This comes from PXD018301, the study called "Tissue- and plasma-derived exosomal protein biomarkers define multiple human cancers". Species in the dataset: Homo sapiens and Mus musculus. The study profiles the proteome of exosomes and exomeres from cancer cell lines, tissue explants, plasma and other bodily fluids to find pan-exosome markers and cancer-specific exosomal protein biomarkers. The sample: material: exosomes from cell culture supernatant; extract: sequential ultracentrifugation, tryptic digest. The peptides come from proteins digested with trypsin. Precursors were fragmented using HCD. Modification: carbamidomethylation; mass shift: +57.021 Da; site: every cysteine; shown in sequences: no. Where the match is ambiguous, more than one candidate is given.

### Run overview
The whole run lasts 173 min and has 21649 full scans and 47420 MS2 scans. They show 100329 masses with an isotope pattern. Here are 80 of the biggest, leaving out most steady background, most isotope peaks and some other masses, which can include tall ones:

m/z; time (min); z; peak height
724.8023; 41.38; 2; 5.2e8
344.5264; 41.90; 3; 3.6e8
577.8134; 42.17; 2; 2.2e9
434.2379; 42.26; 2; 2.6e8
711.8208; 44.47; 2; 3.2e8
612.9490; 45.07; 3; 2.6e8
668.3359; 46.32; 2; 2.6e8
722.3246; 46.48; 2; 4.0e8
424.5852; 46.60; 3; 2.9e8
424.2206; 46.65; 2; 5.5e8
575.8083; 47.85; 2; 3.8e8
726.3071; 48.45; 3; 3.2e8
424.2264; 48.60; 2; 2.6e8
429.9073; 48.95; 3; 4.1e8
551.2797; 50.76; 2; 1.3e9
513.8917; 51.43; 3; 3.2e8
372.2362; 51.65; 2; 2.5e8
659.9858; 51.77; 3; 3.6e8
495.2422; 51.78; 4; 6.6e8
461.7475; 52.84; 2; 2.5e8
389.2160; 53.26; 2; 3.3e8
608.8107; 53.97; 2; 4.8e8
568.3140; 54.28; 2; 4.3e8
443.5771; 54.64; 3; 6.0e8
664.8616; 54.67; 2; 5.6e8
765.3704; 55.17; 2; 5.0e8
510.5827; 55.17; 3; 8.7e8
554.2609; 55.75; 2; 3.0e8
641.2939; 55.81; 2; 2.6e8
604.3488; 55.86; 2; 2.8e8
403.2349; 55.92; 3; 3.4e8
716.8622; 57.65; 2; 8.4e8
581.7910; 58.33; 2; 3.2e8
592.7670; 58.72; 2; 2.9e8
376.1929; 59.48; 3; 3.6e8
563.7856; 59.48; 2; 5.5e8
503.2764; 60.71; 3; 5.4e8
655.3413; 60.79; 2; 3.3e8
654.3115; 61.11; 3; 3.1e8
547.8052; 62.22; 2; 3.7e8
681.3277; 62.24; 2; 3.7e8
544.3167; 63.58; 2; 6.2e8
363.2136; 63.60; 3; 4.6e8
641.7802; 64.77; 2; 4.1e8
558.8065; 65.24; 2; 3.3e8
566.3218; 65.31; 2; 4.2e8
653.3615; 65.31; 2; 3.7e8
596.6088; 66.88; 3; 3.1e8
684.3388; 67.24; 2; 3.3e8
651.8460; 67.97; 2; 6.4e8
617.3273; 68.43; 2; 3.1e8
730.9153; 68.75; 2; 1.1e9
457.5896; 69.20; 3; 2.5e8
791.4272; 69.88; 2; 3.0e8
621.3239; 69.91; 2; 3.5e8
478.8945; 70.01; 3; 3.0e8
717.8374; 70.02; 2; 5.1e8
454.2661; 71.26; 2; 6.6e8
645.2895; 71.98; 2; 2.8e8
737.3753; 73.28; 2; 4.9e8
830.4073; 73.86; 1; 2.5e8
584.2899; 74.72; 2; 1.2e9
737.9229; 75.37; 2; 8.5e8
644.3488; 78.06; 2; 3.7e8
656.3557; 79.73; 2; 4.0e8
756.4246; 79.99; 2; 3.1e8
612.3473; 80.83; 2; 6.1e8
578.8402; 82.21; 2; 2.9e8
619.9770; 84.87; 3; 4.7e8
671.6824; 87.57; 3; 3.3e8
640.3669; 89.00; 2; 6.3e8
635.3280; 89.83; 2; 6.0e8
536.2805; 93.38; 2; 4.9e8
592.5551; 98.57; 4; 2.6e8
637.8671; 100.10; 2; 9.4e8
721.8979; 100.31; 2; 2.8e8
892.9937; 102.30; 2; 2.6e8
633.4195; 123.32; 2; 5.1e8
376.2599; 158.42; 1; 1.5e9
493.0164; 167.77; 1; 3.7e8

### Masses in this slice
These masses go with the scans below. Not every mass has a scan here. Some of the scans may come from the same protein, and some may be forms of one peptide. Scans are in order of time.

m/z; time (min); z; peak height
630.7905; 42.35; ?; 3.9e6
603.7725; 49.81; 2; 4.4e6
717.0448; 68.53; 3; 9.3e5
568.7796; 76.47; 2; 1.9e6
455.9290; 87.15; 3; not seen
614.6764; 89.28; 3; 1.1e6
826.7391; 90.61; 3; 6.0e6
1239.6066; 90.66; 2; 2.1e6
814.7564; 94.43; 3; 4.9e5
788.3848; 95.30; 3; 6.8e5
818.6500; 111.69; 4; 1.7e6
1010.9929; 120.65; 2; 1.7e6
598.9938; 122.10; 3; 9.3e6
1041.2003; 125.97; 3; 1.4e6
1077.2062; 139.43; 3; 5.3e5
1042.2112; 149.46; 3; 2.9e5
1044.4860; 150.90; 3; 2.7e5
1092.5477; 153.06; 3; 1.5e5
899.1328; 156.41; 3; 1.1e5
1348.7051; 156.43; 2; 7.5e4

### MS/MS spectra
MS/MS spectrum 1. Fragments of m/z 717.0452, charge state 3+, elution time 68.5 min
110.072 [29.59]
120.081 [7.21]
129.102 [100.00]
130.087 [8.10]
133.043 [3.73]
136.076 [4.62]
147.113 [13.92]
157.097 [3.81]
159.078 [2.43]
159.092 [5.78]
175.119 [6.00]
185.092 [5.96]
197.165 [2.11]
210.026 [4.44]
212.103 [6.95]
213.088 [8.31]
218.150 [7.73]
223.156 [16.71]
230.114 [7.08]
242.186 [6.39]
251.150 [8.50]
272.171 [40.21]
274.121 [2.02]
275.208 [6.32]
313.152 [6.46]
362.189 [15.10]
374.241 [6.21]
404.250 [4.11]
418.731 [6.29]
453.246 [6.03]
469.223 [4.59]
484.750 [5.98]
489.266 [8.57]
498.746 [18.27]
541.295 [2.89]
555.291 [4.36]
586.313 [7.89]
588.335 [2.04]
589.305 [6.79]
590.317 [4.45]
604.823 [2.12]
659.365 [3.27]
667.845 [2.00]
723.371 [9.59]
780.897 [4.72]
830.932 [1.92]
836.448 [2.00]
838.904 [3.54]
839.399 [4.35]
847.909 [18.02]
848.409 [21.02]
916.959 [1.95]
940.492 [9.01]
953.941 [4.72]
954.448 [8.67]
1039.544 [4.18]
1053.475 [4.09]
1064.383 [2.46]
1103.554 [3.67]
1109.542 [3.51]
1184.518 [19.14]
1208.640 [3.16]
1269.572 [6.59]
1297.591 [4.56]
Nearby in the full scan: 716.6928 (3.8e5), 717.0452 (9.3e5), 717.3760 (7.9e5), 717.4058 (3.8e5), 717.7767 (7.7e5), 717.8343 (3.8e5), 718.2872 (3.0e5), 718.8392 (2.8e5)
Fragment assignments:
immonium H: 110.072
y(1)-18: 129.102
y(1)-17: 130.087
immonium C(cam): 133.043
y(1): 147.113
y(2): 218.150
b(6)(2+): 362.189
y(4): 374.241
b(7)(2+): 418.731
y(5): 489.266
b(8)(2+): 498.746
b(9)(2+): 555.291
b(5): 586.313
y(6): 588.335
b(10)(2+): 604.823
y(7): 659.365
b(12)-18(2+): 667.845
b(6): 723.371
b(14)(2+): 780.897
b(7): 836.448
y(10): 940.492
y(11): 1039.544
b(10): 1208.640
Proposed peptide: RINMAHLCIVGSHAVN[Deamidated]GVAK with an M+1 precursor
Match confidence: very likely, 90%
From: Glycogen phosphorylase, liver form (PYGL, P06737)

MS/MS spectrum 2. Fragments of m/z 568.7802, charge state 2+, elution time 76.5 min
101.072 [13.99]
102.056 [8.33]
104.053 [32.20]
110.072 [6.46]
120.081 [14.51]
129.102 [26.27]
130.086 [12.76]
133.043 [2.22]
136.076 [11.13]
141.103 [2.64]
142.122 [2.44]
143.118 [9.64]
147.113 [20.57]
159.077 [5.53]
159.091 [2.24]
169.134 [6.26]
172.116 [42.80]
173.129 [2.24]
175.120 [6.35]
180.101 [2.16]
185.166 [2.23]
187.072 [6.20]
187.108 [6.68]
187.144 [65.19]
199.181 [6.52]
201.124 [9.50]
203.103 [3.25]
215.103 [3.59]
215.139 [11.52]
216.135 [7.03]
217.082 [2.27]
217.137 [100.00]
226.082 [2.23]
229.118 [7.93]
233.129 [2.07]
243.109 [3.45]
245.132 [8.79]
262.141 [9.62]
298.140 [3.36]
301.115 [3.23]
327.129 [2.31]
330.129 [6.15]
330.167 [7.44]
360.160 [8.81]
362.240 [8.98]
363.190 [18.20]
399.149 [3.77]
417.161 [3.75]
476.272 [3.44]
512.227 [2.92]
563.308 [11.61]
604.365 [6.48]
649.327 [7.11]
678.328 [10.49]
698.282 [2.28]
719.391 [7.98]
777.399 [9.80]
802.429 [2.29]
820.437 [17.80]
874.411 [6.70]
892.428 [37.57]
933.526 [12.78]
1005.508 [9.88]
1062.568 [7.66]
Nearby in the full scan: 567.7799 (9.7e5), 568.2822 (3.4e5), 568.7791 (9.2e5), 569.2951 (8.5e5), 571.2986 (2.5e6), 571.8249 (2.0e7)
Fragment assignments:
immonium M: 104.053
y(1)-18: 129.102
y(1)-17: 130.086
y(1): 147.113
SL-28 internal: 173.129
DV-28 internal: 187.108
LT-28 internal: 187.144
SL internal: 201.124
DV internal: 215.103
LT internal: 215.139
TD internal: 217.082
a(2): 217.137
ID internal: 229.118
b(2): 245.132
y(2): 262.141
DVD internal: 330.129
LTD internal: 330.167
b(3): 360.160
y(3): 363.190
DVDS internal: 417.161
y(4): 476.272
y(5): 563.308
y(6): 678.328
y(7): 777.399
y(8)-18: 874.411
y(8): 892.428
y(9): 1005.508
Proposed peptide: MIDVDSLTDK
Match confidence: near certain, 99%
From: Xaa-Pro aminopeptidase 1 (XPNPEP1, Q9NQW7)

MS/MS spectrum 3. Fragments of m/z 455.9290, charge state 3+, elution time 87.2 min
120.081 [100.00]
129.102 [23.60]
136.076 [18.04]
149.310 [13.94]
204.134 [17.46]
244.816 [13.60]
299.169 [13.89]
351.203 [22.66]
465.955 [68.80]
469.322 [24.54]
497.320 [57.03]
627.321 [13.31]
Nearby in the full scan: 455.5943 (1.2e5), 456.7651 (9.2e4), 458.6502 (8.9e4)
Fragment assignments:
immonium F: 120.081
y(1)-18: 129.102
y(2): 204.134
y(3): 351.203
a(4): 469.322
b(4): 497.320
y(5): 627.321
Proposed peptide: IRQVIQEFFGK with an M+1 precursor
Match confidence: very likely, 90%
From: Heat shock 70 kDa protein 13 (HSPA13, P48723)

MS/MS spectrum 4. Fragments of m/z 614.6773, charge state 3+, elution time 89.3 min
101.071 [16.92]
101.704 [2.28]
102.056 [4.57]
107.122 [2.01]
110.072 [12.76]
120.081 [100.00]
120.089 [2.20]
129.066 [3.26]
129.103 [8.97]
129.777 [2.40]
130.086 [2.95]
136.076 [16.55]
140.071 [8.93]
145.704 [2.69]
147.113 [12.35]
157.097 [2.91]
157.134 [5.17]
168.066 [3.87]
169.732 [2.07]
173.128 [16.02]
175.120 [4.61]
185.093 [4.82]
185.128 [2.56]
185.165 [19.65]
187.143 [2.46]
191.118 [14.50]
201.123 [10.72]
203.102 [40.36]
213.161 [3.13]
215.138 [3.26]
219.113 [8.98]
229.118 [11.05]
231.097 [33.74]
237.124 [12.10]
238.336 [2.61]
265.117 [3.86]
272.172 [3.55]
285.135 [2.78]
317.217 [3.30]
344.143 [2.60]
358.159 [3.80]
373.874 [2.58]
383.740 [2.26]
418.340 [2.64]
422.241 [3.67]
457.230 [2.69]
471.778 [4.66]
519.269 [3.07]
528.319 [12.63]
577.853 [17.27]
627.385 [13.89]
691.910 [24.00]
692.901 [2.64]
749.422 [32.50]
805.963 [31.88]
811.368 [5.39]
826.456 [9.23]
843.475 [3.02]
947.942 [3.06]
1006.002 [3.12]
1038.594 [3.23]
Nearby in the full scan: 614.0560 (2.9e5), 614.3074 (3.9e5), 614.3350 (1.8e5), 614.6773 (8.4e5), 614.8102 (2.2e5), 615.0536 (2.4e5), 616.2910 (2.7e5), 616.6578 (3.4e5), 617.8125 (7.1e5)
Fragment assignments:
immonium E: 102.056
y(1): 175.120
a(2): 203.102
b(2): 231.097
y(2): 272.172
DEV internal: 344.143
EID internal: 358.159
y(8)(2+): 422.241
IDEV internal: 457.230
y(9)(2+): 471.778
y(10)(2+): 528.319
y(11)(2+): 577.853
y(12)(2+): 627.385
y(13)(2+): 691.910
y(14)(2+): 749.422
y(15)(2+): 805.963
y(8)-17: 826.456
y(8): 843.475
y(10)-17: 1038.594
Proposed peptide: TEIDEVVLVGGSTRIPR with an M+1 precursor
Match confidence: near certain, 99%
From: Heat shock 70 kDa protein 13 (HSPA13, P48723)

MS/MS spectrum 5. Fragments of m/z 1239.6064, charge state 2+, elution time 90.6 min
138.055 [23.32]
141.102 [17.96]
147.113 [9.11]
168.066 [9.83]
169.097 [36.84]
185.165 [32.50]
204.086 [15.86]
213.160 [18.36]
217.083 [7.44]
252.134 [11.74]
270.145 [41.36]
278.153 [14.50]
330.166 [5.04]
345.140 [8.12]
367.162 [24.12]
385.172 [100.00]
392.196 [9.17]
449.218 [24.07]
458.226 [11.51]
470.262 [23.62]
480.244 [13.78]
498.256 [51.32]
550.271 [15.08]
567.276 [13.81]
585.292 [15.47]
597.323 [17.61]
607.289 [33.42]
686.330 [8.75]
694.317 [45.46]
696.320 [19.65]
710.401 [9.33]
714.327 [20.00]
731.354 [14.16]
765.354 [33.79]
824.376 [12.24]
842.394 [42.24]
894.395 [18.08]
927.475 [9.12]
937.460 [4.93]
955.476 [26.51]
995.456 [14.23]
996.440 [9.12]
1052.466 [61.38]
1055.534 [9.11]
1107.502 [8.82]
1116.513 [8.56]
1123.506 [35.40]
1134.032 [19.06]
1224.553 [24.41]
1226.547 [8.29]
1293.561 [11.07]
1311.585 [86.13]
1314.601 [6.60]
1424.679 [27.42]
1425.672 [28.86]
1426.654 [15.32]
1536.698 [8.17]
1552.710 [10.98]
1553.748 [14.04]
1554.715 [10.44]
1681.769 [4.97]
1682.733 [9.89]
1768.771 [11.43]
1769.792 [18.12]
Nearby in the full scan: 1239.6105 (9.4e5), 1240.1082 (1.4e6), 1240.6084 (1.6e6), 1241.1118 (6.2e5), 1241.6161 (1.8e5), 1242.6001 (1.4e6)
Fragment assignments:
PA-28 internal: 141.102
y(1): 147.113
PA internal: 169.097
a(2): 185.165
b(2): 213.160
TD internal: 217.083
PAT-18 internal: 252.134
PAT internal: 270.145
y(2): 278.153
TDL internal: 330.166
SEQ internal: 345.140
PATD internal: 385.172
y(3): 392.196
y(4): 449.218
LSEQ internal: 458.226
PATDL internal: 498.256
y(5): 550.271
PATDLS internal: 585.292
b(6): 597.323
y(6): 607.289
y(7): 694.317
b(7): 710.401
y(8): 765.354
y(9): 894.395
y(10): 995.456
y(11): 1052.466
y(12): 1123.506
y(13): 1224.553
y(14)-18: 1293.561
y(14): 1311.585
y(15): 1424.679
y(15) M+1: 1425.672
y(16): 1552.710
y(17): 1681.769
Proposed peptide: VIPATDLSEQISTAGTEASGTGNMK
Match confidence: near certain, 99%
From: Glycogen phosphorylase, liver form (PYGL, P06737)

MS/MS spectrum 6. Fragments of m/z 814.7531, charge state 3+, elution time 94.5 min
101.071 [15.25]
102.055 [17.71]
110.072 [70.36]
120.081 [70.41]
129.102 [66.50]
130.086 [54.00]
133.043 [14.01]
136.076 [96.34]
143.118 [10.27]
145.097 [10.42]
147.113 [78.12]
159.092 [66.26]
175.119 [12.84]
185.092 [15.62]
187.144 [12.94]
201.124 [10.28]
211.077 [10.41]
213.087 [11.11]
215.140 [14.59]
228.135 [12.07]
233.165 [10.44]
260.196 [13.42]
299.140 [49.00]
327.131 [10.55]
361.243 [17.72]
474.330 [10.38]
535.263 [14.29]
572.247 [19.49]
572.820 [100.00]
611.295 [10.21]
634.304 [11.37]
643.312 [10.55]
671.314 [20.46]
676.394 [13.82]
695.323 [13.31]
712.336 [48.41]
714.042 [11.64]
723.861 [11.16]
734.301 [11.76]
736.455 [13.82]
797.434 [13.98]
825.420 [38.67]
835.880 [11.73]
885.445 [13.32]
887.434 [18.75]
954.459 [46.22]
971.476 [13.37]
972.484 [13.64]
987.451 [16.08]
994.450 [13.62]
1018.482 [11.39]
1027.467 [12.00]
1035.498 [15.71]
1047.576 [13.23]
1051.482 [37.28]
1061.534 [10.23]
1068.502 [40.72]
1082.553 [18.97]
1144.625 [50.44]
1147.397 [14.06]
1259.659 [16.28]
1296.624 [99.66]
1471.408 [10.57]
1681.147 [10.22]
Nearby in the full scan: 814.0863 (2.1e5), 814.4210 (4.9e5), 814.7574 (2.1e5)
Fragment assignments:
a(1): 101.071
immonium E: 102.055
immonium H: 110.072
y(1)-18: 129.102
y(1)-17: 130.086
immonium Y: 136.076
y(1): 147.113
PS internal: 185.092
TI-28 internal: 187.144
DP internal: 213.087
TI internal: 215.140
NL internal: 228.135
y(2): 260.196
YY-28 internal: 299.140
YY internal: 327.131
y(3): 361.243
y(4): 474.330
PSSHY internal: 572.247
y(10)(2+): 572.820
b(4): 611.295
PSSHYV internal: 671.314
b(5)-17: 695.323
b(5): 712.336
y(6): 736.455
b(6): 825.420
b(7): 954.459
y(9): 1047.576
b(8)-17: 1051.482
b(8): 1068.502
y(10): 1144.625
y(11): 1259.659
b(10): 1296.624
Proposed peptide: QRYYTIENLDPSSHYVITLK with an M+2 precursor
Match confidence: near certain, 99%
From: Neogenin (NEO1, Q92859)

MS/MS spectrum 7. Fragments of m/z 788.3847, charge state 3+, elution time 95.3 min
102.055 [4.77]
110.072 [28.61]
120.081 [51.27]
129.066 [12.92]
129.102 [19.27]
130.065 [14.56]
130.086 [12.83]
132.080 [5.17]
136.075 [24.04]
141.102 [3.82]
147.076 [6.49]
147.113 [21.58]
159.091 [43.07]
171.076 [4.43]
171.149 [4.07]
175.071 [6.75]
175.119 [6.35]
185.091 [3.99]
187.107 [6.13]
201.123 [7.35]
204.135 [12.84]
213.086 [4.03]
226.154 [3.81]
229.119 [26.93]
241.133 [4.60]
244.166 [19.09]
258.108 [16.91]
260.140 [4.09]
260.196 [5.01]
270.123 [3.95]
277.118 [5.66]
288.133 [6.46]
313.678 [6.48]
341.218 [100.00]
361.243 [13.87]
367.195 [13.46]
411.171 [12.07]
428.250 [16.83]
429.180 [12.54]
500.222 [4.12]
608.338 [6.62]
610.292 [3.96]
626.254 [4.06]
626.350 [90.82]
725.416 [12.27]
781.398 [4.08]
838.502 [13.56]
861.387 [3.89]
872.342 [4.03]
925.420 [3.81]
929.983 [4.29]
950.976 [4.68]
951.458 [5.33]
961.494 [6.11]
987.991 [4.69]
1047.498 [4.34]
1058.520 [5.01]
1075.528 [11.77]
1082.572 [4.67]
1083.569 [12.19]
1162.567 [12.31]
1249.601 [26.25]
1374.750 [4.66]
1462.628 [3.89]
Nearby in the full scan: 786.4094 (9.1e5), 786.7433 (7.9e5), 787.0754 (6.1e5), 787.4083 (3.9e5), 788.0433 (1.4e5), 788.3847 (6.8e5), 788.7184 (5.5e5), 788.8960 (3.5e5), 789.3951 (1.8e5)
Fragment assignments:
immonium E: 102.055
immonium H: 110.072
immonium F: 120.081
y(1)-18: 129.102
y(1)-17: 130.086
a(2): 147.076
y(1): 147.113
immonium W: 159.091
b(2): 175.071
SP internal: 185.091
y(2)-18: 226.154
y(2): 244.166
b(3)-18: 258.108
TW-28 internal: 260.140
TW-18 internal: 270.123
FE internal: 277.118
TW internal: 288.133
y(6)(2+): 313.678
y(3): 341.218
y(4): 428.250
y(11)(2+): 608.338
y(6): 626.350
y(7): 725.416
y(8): 838.502
y(18)(2+): 950.976
Proposed peptide: SSTWSMTAHGTTFELVPTSPPK with an M+1 precursor
Match confidence: very likely, 90%
From: Neogenin (NEO1, Q92859)

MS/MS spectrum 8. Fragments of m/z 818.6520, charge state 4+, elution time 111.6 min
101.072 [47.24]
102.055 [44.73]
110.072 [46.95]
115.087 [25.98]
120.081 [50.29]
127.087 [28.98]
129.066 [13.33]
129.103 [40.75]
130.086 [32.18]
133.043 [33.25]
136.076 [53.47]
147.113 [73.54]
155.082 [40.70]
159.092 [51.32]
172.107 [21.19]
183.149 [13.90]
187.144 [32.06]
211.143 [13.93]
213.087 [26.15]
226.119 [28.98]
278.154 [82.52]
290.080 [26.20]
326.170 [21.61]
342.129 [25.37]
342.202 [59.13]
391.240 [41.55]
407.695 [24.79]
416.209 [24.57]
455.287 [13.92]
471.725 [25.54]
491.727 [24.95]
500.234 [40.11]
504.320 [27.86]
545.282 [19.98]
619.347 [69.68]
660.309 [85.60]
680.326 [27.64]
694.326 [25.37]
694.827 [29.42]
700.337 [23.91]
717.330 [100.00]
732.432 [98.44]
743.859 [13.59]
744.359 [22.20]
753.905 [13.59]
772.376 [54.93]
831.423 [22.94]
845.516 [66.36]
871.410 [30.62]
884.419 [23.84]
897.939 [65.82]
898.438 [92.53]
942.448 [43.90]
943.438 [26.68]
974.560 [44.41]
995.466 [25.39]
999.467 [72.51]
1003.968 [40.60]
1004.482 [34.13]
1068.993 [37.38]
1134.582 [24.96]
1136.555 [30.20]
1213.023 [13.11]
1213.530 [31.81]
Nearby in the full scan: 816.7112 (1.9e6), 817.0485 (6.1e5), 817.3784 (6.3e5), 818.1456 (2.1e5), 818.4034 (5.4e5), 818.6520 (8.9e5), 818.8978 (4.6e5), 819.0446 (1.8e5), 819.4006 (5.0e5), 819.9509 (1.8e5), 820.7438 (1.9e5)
Fragment assignments:
immonium Q: 101.072
immonium E: 102.055
immonium H: 110.072
GP-28 internal: 127.087
y(1)-18: 129.103
y(1)-17: 130.086
immonium C(cam): 133.043
immonium Y: 136.076
y(1): 147.113
GP internal: 155.082
PD internal: 213.087
PQ internal: 226.119
y(2): 278.154
EC internal: 290.080
PDE internal: 342.129
ILD internal: 342.202
y(3): 391.240
b(8)(2+): 407.695
b(4)-18: 416.209
ILDI internal: 455.287
b(9)(2+): 471.725
b(10)-17(2+): 491.727
b(10)(2+): 500.234
y(4): 504.320
PPGHVG internal: 545.282
y(5): 619.347
b(6): 660.309
b(14)(2+): 694.326
b(14)(2+) M+1: 694.827
b(7): 717.330
y(6): 732.432
b(15)(2+): 743.859
b(15)(2+) M+1: 744.359
b(16)(2+): 772.376
y(7): 845.516
b(26)(3+): 884.419
b(19)(2+): 897.939
b(19)(2+) M+1: 898.438
b(9): 942.448
y(8): 974.560
b(21)-17(2+): 995.466
b(10): 999.467
b(21)(2+): 1003.968
y(9): 1134.582
b(24)(2+): 1213.023
b(24)(2+) M+1: 1213.530
Proposed peptide: GYRGPEGPQGPPGHVGPPGPDECEILDIIMK with an M+2 precursor
Match confidence: near certain, 99%
From: Collagen alpha-1(VI) chain (Col6a1, Q04857, Mus musculus)

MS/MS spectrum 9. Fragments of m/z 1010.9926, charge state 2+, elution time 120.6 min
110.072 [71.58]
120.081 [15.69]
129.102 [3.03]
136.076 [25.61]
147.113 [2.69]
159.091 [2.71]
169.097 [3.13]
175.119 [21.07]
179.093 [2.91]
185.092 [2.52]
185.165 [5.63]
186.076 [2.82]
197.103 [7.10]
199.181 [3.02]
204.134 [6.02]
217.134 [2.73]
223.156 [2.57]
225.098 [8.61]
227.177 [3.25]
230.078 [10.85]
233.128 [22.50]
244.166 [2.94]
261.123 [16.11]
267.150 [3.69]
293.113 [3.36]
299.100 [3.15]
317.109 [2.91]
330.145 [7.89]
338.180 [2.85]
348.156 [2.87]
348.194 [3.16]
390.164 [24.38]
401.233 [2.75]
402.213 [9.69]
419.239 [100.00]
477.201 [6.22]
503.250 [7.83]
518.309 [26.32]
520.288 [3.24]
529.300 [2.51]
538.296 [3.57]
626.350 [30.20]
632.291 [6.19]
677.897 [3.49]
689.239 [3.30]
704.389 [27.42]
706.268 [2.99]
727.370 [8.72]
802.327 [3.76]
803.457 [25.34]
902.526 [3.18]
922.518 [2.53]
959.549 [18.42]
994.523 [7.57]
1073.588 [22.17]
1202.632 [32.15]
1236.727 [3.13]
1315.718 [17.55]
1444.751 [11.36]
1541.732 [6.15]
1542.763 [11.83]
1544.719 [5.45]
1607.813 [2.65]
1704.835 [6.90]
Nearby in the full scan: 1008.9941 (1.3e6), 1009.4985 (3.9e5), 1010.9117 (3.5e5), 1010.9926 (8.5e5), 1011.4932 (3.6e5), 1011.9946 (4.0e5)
Fragment assignments:
immonium F: 120.081
immonium Y: 136.076
immonium W: 159.091
y(1): 175.119
SP internal: 185.092
b(2): 230.078
PY-28 internal: 233.128
PY internal: 261.123
YE internal: 293.113
b(3)-18: 299.100
b(3): 317.109
SPY-18 internal: 330.145
SPY internal: 348.156
PYE internal: 390.164
y(3)-18: 401.233
y(3)-17: 402.213
y(3): 419.239
SPYE internal: 477.201
PYEI internal: 503.250
y(4): 518.309
PYEIE internal: 632.291
b(6)-17: 689.239
y(5): 704.389
b(6): 706.268
b(7)-17: 802.327
y(6): 803.457
y(7): 902.526
y(8): 959.549
y(9): 1073.588
y(10): 1202.632
y(11): 1315.718
y(12): 1444.751
y(13): 1607.813
Proposed peptide: NN[Deamidated]SPYEIENGVVWVPFR
Match confidence: very likely, 85%
Runners-up: N[Deamidated]NSPYEIENGVVWVPFR [long shot, 15%]
From: Fibrinogen alpha chain (Fga, E9PV24, Mus musculus)

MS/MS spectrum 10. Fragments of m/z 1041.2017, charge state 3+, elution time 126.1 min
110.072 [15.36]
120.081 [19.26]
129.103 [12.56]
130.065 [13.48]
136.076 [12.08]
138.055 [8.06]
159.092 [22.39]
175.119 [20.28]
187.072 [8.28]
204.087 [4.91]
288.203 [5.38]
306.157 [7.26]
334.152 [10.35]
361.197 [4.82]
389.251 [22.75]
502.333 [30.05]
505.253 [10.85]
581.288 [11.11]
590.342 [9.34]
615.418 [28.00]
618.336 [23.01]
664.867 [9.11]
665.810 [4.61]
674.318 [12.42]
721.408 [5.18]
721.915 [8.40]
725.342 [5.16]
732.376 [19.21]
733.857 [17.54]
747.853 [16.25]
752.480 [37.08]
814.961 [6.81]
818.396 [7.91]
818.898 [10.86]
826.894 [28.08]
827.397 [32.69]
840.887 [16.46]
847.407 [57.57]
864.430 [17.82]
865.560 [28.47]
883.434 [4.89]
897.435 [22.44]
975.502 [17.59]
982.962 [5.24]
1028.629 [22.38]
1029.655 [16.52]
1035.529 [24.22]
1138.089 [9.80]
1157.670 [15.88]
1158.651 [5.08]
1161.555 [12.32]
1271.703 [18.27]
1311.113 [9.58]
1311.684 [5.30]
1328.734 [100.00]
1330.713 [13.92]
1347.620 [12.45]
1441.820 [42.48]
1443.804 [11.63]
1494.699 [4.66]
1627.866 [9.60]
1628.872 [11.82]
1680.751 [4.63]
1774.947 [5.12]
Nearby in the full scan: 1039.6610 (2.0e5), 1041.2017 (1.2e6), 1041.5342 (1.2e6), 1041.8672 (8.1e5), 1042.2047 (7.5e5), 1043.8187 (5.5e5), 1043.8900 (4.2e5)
Fragment assignments: -
Proposed peptide: not identified

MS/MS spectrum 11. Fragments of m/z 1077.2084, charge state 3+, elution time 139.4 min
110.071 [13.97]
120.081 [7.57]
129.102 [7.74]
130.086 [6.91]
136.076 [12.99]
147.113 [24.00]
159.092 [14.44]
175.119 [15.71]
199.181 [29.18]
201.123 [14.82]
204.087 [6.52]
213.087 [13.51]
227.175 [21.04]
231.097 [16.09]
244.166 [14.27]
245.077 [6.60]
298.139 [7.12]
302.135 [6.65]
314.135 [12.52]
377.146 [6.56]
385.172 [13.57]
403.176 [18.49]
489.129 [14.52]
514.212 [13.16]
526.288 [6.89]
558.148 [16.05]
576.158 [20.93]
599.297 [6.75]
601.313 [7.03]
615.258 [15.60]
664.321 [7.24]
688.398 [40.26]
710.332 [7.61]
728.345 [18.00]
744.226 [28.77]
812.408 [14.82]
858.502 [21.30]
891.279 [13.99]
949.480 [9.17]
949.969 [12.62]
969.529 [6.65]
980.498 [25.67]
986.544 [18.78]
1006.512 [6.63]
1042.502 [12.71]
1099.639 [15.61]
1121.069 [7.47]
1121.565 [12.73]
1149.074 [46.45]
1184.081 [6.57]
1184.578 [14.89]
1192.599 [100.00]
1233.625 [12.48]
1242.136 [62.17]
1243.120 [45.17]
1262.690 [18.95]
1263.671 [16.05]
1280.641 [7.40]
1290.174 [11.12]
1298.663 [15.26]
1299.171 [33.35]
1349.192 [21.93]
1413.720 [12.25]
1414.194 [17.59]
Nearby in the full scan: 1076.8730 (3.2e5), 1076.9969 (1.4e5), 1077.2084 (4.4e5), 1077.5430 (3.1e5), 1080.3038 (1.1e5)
Fragment assignments:
immonium F: 120.081
immonium Y: 136.076
y(1): 175.119
LI-28 internal: 199.181
VT internal: 201.123
TE-18 internal: 213.087
LI internal: 227.175
TE internal: 231.097
b(3): 302.135
b(4)-18: 385.172
b(4): 403.176
b(5)-18: 514.212
y(4): 599.297
b(6)-18: 615.258
y(11)(2+): 664.321
y(5)-18: 710.332
y(5): 728.345
y(16)(2+): 949.480
y(8): 1042.502
y(20)(2+): 1149.074
y(21)-17(2+): 1184.081
y(21)-17(2+) M+1: 1184.578
y(21)(2+): 1192.599
y(22)-17(2+): 1233.625
y(22)(2+): 1242.136
y(23)-17(2+): 1290.174
y(23)(2+): 1298.663
y(23)(2+) M+1: 1299.171
y(24)(2+): 1349.192
y(25)(2+): 1413.720
Proposed peptide: SDVTETLVSGTQLSQLIEGLDRGTEYNFR with an M+1 precursor
Match confidence: very likely, 90%
From: Neogenin (NEO1, Q92859)

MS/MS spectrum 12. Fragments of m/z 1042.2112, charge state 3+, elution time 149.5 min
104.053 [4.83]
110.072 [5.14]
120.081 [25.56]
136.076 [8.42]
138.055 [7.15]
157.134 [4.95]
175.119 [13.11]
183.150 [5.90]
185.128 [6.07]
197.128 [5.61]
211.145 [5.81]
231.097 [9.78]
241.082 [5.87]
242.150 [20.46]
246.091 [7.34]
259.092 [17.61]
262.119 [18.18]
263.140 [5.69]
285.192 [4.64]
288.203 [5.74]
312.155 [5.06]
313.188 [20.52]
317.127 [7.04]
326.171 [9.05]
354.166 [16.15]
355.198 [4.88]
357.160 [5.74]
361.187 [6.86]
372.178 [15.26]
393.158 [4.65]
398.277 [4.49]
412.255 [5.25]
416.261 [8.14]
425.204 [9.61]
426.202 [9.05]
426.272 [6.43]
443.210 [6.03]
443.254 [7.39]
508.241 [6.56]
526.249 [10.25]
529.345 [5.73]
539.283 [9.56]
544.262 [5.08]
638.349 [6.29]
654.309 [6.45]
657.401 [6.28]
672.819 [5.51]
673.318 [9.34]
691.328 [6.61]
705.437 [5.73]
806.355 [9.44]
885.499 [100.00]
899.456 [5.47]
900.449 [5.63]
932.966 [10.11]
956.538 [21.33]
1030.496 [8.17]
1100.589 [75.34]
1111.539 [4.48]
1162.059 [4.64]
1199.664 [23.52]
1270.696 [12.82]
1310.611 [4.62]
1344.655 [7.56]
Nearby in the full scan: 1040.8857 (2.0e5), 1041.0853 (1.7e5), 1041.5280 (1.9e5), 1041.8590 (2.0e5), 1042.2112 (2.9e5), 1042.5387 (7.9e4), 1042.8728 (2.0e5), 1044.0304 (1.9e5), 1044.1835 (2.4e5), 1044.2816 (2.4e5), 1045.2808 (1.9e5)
Fragment assignments:
immonium M: 104.053
immonium F: 120.081
immonium Y: 136.076
a(2): 157.134
b(2): 185.128
b(3): 242.150
a(4): 285.192
b(4): 313.188
a(5): 398.277
b(5): 426.272
y(6): 705.437
y(16)(2+): 932.966
y(9): 1111.539
y(20)(2+): 1162.059
Proposed peptide: ALGAIVYITEIDPICALQACMDGFRVVK with an M+1 precursor
Match confidence: very likely, 90%
From: S-adenosylhomocysteine hydrolase-like protein 1 (AHCYL1, O43865)

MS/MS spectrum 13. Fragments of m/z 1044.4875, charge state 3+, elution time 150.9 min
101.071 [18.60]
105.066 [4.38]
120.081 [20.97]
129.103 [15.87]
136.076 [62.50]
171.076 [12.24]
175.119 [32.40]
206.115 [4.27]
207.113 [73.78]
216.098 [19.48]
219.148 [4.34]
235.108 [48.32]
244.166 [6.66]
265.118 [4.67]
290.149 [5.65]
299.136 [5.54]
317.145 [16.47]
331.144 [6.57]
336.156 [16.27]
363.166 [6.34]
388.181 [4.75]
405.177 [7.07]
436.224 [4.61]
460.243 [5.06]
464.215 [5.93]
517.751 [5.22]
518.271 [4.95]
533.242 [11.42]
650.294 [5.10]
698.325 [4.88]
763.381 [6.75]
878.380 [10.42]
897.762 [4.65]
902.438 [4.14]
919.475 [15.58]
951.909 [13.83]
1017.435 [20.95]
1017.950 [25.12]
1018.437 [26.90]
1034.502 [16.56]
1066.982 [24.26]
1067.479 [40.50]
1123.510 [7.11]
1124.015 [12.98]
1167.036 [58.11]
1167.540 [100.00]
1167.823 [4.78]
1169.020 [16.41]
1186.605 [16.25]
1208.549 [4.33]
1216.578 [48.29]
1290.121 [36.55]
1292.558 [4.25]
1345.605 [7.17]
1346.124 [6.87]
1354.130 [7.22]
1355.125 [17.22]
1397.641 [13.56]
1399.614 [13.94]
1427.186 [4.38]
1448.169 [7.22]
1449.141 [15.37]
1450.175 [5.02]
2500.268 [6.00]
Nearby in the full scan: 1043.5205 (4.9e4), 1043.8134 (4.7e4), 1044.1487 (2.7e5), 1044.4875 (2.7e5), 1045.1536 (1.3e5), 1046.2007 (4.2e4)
Fragment assignments:
immonium Q: 101.071
immonium F: 120.081
immonium Y: 136.076
y(1): 175.119
a(2): 207.113
SQ internal: 216.098
b(2): 235.108
YT internal: 265.118
TSQ-18 internal: 299.136
TSQ internal: 317.145
b(3): 336.156
SQF internal: 363.166
b(4)-18: 405.177
y(7)(2+): 460.243
TSQF internal: 464.215
y(8)(2+): 517.751
b(5)-18: 533.242
y(5): 650.294
b(6): 698.325
y(6): 763.381
y(14)(2+): 878.380
y(7)-17: 902.438
y(7): 919.475
y(15)(2+): 951.909
y(16)(2+): 1017.435
y(8): 1034.502
y(17)(2+): 1066.982
y(17)(2+) M+1: 1067.479
y(18)(2+): 1123.510
y(18)(2+) M+1: 1124.015
y(19)(2+): 1167.036
y(19)(2+) M+1: 1167.540
y(20)(2+): 1216.578
y(21)(2+): 1290.121
y(10)-17: 1292.558
y(22)-17(2+): 1345.605
y(22)(2+): 1354.130
y(23)(2+): 1397.641
y(24)(2+): 1448.169
Proposed peptide: AYTSQFVSLVMFALMMCDDRISMQER with an M+2 precursor
Match confidence: near certain, 99%
From: Glutamine--fructose-6-phosphate aminotransferase [isomerizing] 1 (GFPT1, Q06210)

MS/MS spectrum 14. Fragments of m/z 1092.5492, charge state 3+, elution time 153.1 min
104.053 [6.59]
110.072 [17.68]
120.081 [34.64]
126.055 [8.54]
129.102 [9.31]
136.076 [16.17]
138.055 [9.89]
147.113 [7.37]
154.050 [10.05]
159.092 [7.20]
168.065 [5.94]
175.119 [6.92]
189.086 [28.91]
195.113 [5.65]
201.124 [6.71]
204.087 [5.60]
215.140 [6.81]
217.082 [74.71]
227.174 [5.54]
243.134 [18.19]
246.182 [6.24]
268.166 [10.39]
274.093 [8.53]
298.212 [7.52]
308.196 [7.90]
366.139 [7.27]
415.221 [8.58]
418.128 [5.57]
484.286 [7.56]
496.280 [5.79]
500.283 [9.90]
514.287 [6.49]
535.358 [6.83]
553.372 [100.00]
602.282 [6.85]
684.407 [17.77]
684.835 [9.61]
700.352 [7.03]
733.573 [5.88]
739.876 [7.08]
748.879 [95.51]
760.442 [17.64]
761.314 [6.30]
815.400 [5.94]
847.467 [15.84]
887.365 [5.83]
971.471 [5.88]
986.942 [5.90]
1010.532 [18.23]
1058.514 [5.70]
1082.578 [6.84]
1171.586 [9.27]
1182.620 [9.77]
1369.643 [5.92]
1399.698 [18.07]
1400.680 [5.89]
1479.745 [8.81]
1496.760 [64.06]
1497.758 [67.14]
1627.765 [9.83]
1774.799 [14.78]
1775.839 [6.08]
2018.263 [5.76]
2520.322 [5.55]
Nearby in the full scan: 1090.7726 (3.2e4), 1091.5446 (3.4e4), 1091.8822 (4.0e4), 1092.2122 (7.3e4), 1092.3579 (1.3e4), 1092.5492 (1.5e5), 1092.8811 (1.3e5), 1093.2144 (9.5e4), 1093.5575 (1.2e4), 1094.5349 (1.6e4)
Fragment assignments:
immonium M: 104.053
immonium F: 120.081
y(1)-18: 129.102
immonium Y: 136.076
y(1): 147.113
immonium W: 159.092
a(2): 189.086
PP internal: 195.113
LS internal: 201.124
EL-28 internal: 215.140
b(2): 217.082
LI internal: 227.174
EL internal: 243.134
ILA internal: 298.212
y(11)(2+): 700.352
y(12)-18(2+): 739.876
y(12)(2+): 748.879
y(6): 760.442
y(16)-17(2+): 971.471
b(13)-18: 1369.643
y(11): 1399.698
y(12)-17: 1479.745
y(12): 1496.760
y(12) M+1: 1497.758
y(13): 1627.765
Proposed peptide: SELSGNMEELILALFMPPTYYDAWSLRK with an M+1 precursor
Match confidence: toss-up, 60%
From: Annexin A7 (ANXA7, P20073), if the peptide is right

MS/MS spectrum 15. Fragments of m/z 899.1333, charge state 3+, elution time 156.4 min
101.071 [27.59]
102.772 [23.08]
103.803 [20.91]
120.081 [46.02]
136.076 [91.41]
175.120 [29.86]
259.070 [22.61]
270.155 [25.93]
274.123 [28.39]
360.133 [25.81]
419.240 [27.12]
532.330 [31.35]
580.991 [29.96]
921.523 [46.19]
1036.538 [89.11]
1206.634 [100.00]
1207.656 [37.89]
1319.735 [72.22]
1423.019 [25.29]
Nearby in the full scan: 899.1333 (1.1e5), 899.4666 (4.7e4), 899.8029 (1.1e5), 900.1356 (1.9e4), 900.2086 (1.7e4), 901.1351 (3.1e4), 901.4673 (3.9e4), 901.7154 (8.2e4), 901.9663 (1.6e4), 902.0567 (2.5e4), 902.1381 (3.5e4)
Fragment assignments:
immonium Q: 101.071
immonium F: 120.081
immonium Y: 136.076
y(1): 175.120
b(2): 274.123
CQA internal: 360.133
y(3): 419.240
y(4): 532.330
y(7): 921.523
y(8): 1036.538
y(10): 1206.634
y(11): 1319.735
Proposed peptide: ICQAIEAYDLQALGLDFLELLMR
Match confidence: very likely, 90%
From: Formin-like protein 1 (FMNL1, O95466)

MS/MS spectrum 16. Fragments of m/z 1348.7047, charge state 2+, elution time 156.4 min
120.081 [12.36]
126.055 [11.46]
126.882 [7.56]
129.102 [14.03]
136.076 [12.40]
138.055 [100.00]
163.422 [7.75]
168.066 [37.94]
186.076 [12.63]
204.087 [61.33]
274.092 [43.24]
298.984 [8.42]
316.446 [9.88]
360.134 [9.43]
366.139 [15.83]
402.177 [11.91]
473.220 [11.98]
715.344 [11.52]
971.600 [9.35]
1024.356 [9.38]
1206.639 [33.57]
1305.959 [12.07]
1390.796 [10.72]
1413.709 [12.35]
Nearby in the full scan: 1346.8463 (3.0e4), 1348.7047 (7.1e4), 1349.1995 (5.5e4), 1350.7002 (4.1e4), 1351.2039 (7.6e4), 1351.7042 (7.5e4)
Fragment assignments:
immonium F: 120.081
immonium Y: 136.076
CQA internal: 360.134
b(3): 402.177
b(4): 473.220
b(6): 715.344
y(10): 1206.639
y(12): 1390.796
Proposed peptide: ICQAIEAYDLQALGLDFLELLMR with an M+1 precursor
Match confidence: toss-up, 60%
From: Formin-like protein 1 (FMNL1, O95466), if the peptide is right

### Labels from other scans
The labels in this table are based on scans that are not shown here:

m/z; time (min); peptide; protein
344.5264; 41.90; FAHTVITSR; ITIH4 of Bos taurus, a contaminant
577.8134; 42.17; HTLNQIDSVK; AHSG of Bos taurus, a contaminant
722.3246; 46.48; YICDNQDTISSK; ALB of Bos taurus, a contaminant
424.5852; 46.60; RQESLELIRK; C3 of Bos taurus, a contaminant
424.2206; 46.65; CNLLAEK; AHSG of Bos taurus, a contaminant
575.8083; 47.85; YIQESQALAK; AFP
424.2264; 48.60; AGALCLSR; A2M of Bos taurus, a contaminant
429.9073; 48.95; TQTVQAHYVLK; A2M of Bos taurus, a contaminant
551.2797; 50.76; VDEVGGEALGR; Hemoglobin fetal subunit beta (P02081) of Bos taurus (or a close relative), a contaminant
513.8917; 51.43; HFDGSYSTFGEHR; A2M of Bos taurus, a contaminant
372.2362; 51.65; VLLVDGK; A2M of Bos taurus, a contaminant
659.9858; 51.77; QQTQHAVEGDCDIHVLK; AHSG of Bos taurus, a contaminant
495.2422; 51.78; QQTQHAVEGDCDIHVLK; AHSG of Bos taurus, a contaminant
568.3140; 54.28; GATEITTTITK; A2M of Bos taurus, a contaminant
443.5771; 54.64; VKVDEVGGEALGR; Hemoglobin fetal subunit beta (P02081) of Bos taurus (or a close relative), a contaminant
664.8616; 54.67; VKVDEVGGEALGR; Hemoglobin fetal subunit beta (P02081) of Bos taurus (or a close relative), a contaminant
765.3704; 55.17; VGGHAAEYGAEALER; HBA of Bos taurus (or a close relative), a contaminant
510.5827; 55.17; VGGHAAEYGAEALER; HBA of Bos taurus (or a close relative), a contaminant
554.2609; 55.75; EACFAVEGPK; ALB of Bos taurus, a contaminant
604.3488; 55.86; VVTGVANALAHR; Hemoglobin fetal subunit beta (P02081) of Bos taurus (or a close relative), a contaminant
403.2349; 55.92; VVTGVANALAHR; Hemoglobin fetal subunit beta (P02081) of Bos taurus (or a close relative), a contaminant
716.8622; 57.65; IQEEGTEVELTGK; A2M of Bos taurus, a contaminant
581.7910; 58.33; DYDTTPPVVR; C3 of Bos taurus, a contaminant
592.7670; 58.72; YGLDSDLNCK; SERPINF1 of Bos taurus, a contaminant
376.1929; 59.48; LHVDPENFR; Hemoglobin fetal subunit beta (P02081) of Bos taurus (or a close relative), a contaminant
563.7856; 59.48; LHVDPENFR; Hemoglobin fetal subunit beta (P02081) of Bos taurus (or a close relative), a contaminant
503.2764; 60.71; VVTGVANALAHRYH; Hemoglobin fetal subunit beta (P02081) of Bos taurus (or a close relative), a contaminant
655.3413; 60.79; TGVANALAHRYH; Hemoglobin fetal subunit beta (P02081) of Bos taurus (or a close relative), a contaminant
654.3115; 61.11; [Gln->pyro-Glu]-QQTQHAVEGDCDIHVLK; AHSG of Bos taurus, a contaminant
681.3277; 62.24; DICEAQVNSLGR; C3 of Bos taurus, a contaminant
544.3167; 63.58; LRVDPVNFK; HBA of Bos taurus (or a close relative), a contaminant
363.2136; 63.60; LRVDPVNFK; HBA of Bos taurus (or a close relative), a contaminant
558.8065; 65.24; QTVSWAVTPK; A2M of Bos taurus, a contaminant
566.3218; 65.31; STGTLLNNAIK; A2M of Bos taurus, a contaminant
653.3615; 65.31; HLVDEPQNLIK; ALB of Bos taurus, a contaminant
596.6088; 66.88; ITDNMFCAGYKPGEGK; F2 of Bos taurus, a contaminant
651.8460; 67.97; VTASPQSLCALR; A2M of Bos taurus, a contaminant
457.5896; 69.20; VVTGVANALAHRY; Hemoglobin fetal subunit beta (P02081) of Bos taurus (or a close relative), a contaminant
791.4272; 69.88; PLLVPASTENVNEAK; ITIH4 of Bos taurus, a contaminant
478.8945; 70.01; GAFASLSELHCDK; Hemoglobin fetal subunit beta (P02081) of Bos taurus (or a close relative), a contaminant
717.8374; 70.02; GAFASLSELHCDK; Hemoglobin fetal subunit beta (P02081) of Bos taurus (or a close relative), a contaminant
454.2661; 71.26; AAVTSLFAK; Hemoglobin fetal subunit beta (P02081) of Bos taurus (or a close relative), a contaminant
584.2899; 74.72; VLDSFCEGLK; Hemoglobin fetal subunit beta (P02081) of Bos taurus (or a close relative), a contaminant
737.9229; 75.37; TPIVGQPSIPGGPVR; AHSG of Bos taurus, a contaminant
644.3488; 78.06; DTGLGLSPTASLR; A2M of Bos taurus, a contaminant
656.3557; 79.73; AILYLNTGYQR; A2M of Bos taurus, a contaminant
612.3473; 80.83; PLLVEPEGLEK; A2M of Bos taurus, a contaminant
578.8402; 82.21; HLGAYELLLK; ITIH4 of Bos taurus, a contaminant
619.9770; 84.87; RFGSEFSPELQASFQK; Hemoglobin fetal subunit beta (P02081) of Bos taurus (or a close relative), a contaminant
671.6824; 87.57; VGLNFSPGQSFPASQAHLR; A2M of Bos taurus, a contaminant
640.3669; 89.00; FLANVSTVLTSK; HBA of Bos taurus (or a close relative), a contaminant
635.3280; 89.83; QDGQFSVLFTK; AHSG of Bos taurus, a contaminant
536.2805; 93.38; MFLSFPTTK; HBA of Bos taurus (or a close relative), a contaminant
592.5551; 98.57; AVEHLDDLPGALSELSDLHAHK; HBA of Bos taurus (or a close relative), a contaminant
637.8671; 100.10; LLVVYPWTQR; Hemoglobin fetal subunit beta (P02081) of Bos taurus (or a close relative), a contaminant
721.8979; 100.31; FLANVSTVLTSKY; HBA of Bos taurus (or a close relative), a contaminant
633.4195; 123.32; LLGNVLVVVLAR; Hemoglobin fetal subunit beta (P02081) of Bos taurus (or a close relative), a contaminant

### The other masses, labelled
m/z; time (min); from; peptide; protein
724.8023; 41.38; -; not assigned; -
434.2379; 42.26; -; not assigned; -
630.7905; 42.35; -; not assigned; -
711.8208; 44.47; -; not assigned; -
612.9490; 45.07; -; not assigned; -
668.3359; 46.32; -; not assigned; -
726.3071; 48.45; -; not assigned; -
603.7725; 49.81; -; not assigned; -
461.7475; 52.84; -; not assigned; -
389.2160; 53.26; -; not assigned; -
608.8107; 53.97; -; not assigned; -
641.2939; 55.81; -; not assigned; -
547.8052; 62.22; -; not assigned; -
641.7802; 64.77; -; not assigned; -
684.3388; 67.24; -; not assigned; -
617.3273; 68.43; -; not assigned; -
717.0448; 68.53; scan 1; RINMAHLCIVGSHAVN[Deamidated]GVAK with an M+1 precursor; PYGL
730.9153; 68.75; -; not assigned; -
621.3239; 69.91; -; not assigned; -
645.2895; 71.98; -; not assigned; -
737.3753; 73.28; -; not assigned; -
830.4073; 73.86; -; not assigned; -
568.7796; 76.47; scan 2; MIDVDSLTDK; XPNPEP1
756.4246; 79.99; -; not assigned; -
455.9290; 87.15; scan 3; IRQVIQEFFGK with an M+1 precursor; HSPA13
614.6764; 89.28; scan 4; TEIDEVVLVGGSTRIPR with an M+1 precursor; HSPA13
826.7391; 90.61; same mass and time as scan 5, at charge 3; VIPATDLSEQISTAGTEASGTGNMK; PYGL
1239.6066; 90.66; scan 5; VIPATDLSEQISTAGTEASGTGNMK; PYGL
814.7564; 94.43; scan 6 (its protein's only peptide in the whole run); QRYYTIENLDPSSHYVITLK with an M+2 precursor; NEO1 (rests on one peptide)
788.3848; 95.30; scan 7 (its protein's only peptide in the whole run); SSTWSMTAHGTTFELVPTSPPK with an M+1 precursor; NEO1 (rests on one peptide)
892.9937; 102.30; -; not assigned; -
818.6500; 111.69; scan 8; GYRGPEGPQGPPGHVGPPGPDECEILDIIMK with an M+2 precursor; Col6a1
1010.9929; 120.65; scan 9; NN[Deamidated]SPYEIENGVVWVPFR (site uncertain); Fga
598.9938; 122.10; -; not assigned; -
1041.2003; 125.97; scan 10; not assigned; -
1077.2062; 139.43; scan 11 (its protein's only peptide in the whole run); SDVTETLVSGTQLSQLIEGLDRGTEYNFR with an M+1 precursor; NEO1 (rests on one peptide)
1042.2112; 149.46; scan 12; ALGAIVYITEIDPICALQACMDGFRVVK with an M+1 precursor; AHCYL1
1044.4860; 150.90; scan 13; AYTSQFVSLVMFALMMCDDRISMQER with an M+2 precursor; GFPT1
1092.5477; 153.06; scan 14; SELSGNMEELILALFMPPTYYDAWSLRK with an M+1 precursor (uncertain); ANXA7, if the peptide is right
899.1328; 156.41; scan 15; ICQAIEAYDLQALGLDFLELLMR; FMNL1
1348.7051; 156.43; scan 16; ICQAIEAYDLQALGLDFLELLMR with an M+1 precursor (uncertain); FMNL1, if the peptide is right
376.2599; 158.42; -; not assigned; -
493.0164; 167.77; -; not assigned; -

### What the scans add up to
- Scans 1 and 5: 2 peptides of Glycogen phosphorylase, liver form (PYGL, P06737). These scans cover residues 439-458 and 657-681 of its 847 residues.
- Scans 3 and 4: 2 peptides of Heat shock 70 kDa protein 13 (HSPA13, P48723). These scans cover residues 397-424 of its 471 residues.
- Scans 6, 7 and 11: 3 peptides of Neogenin (NEO1, Q92859). These scans cover residues 680-708, 791-810 and 938-959 of its 1461 residues.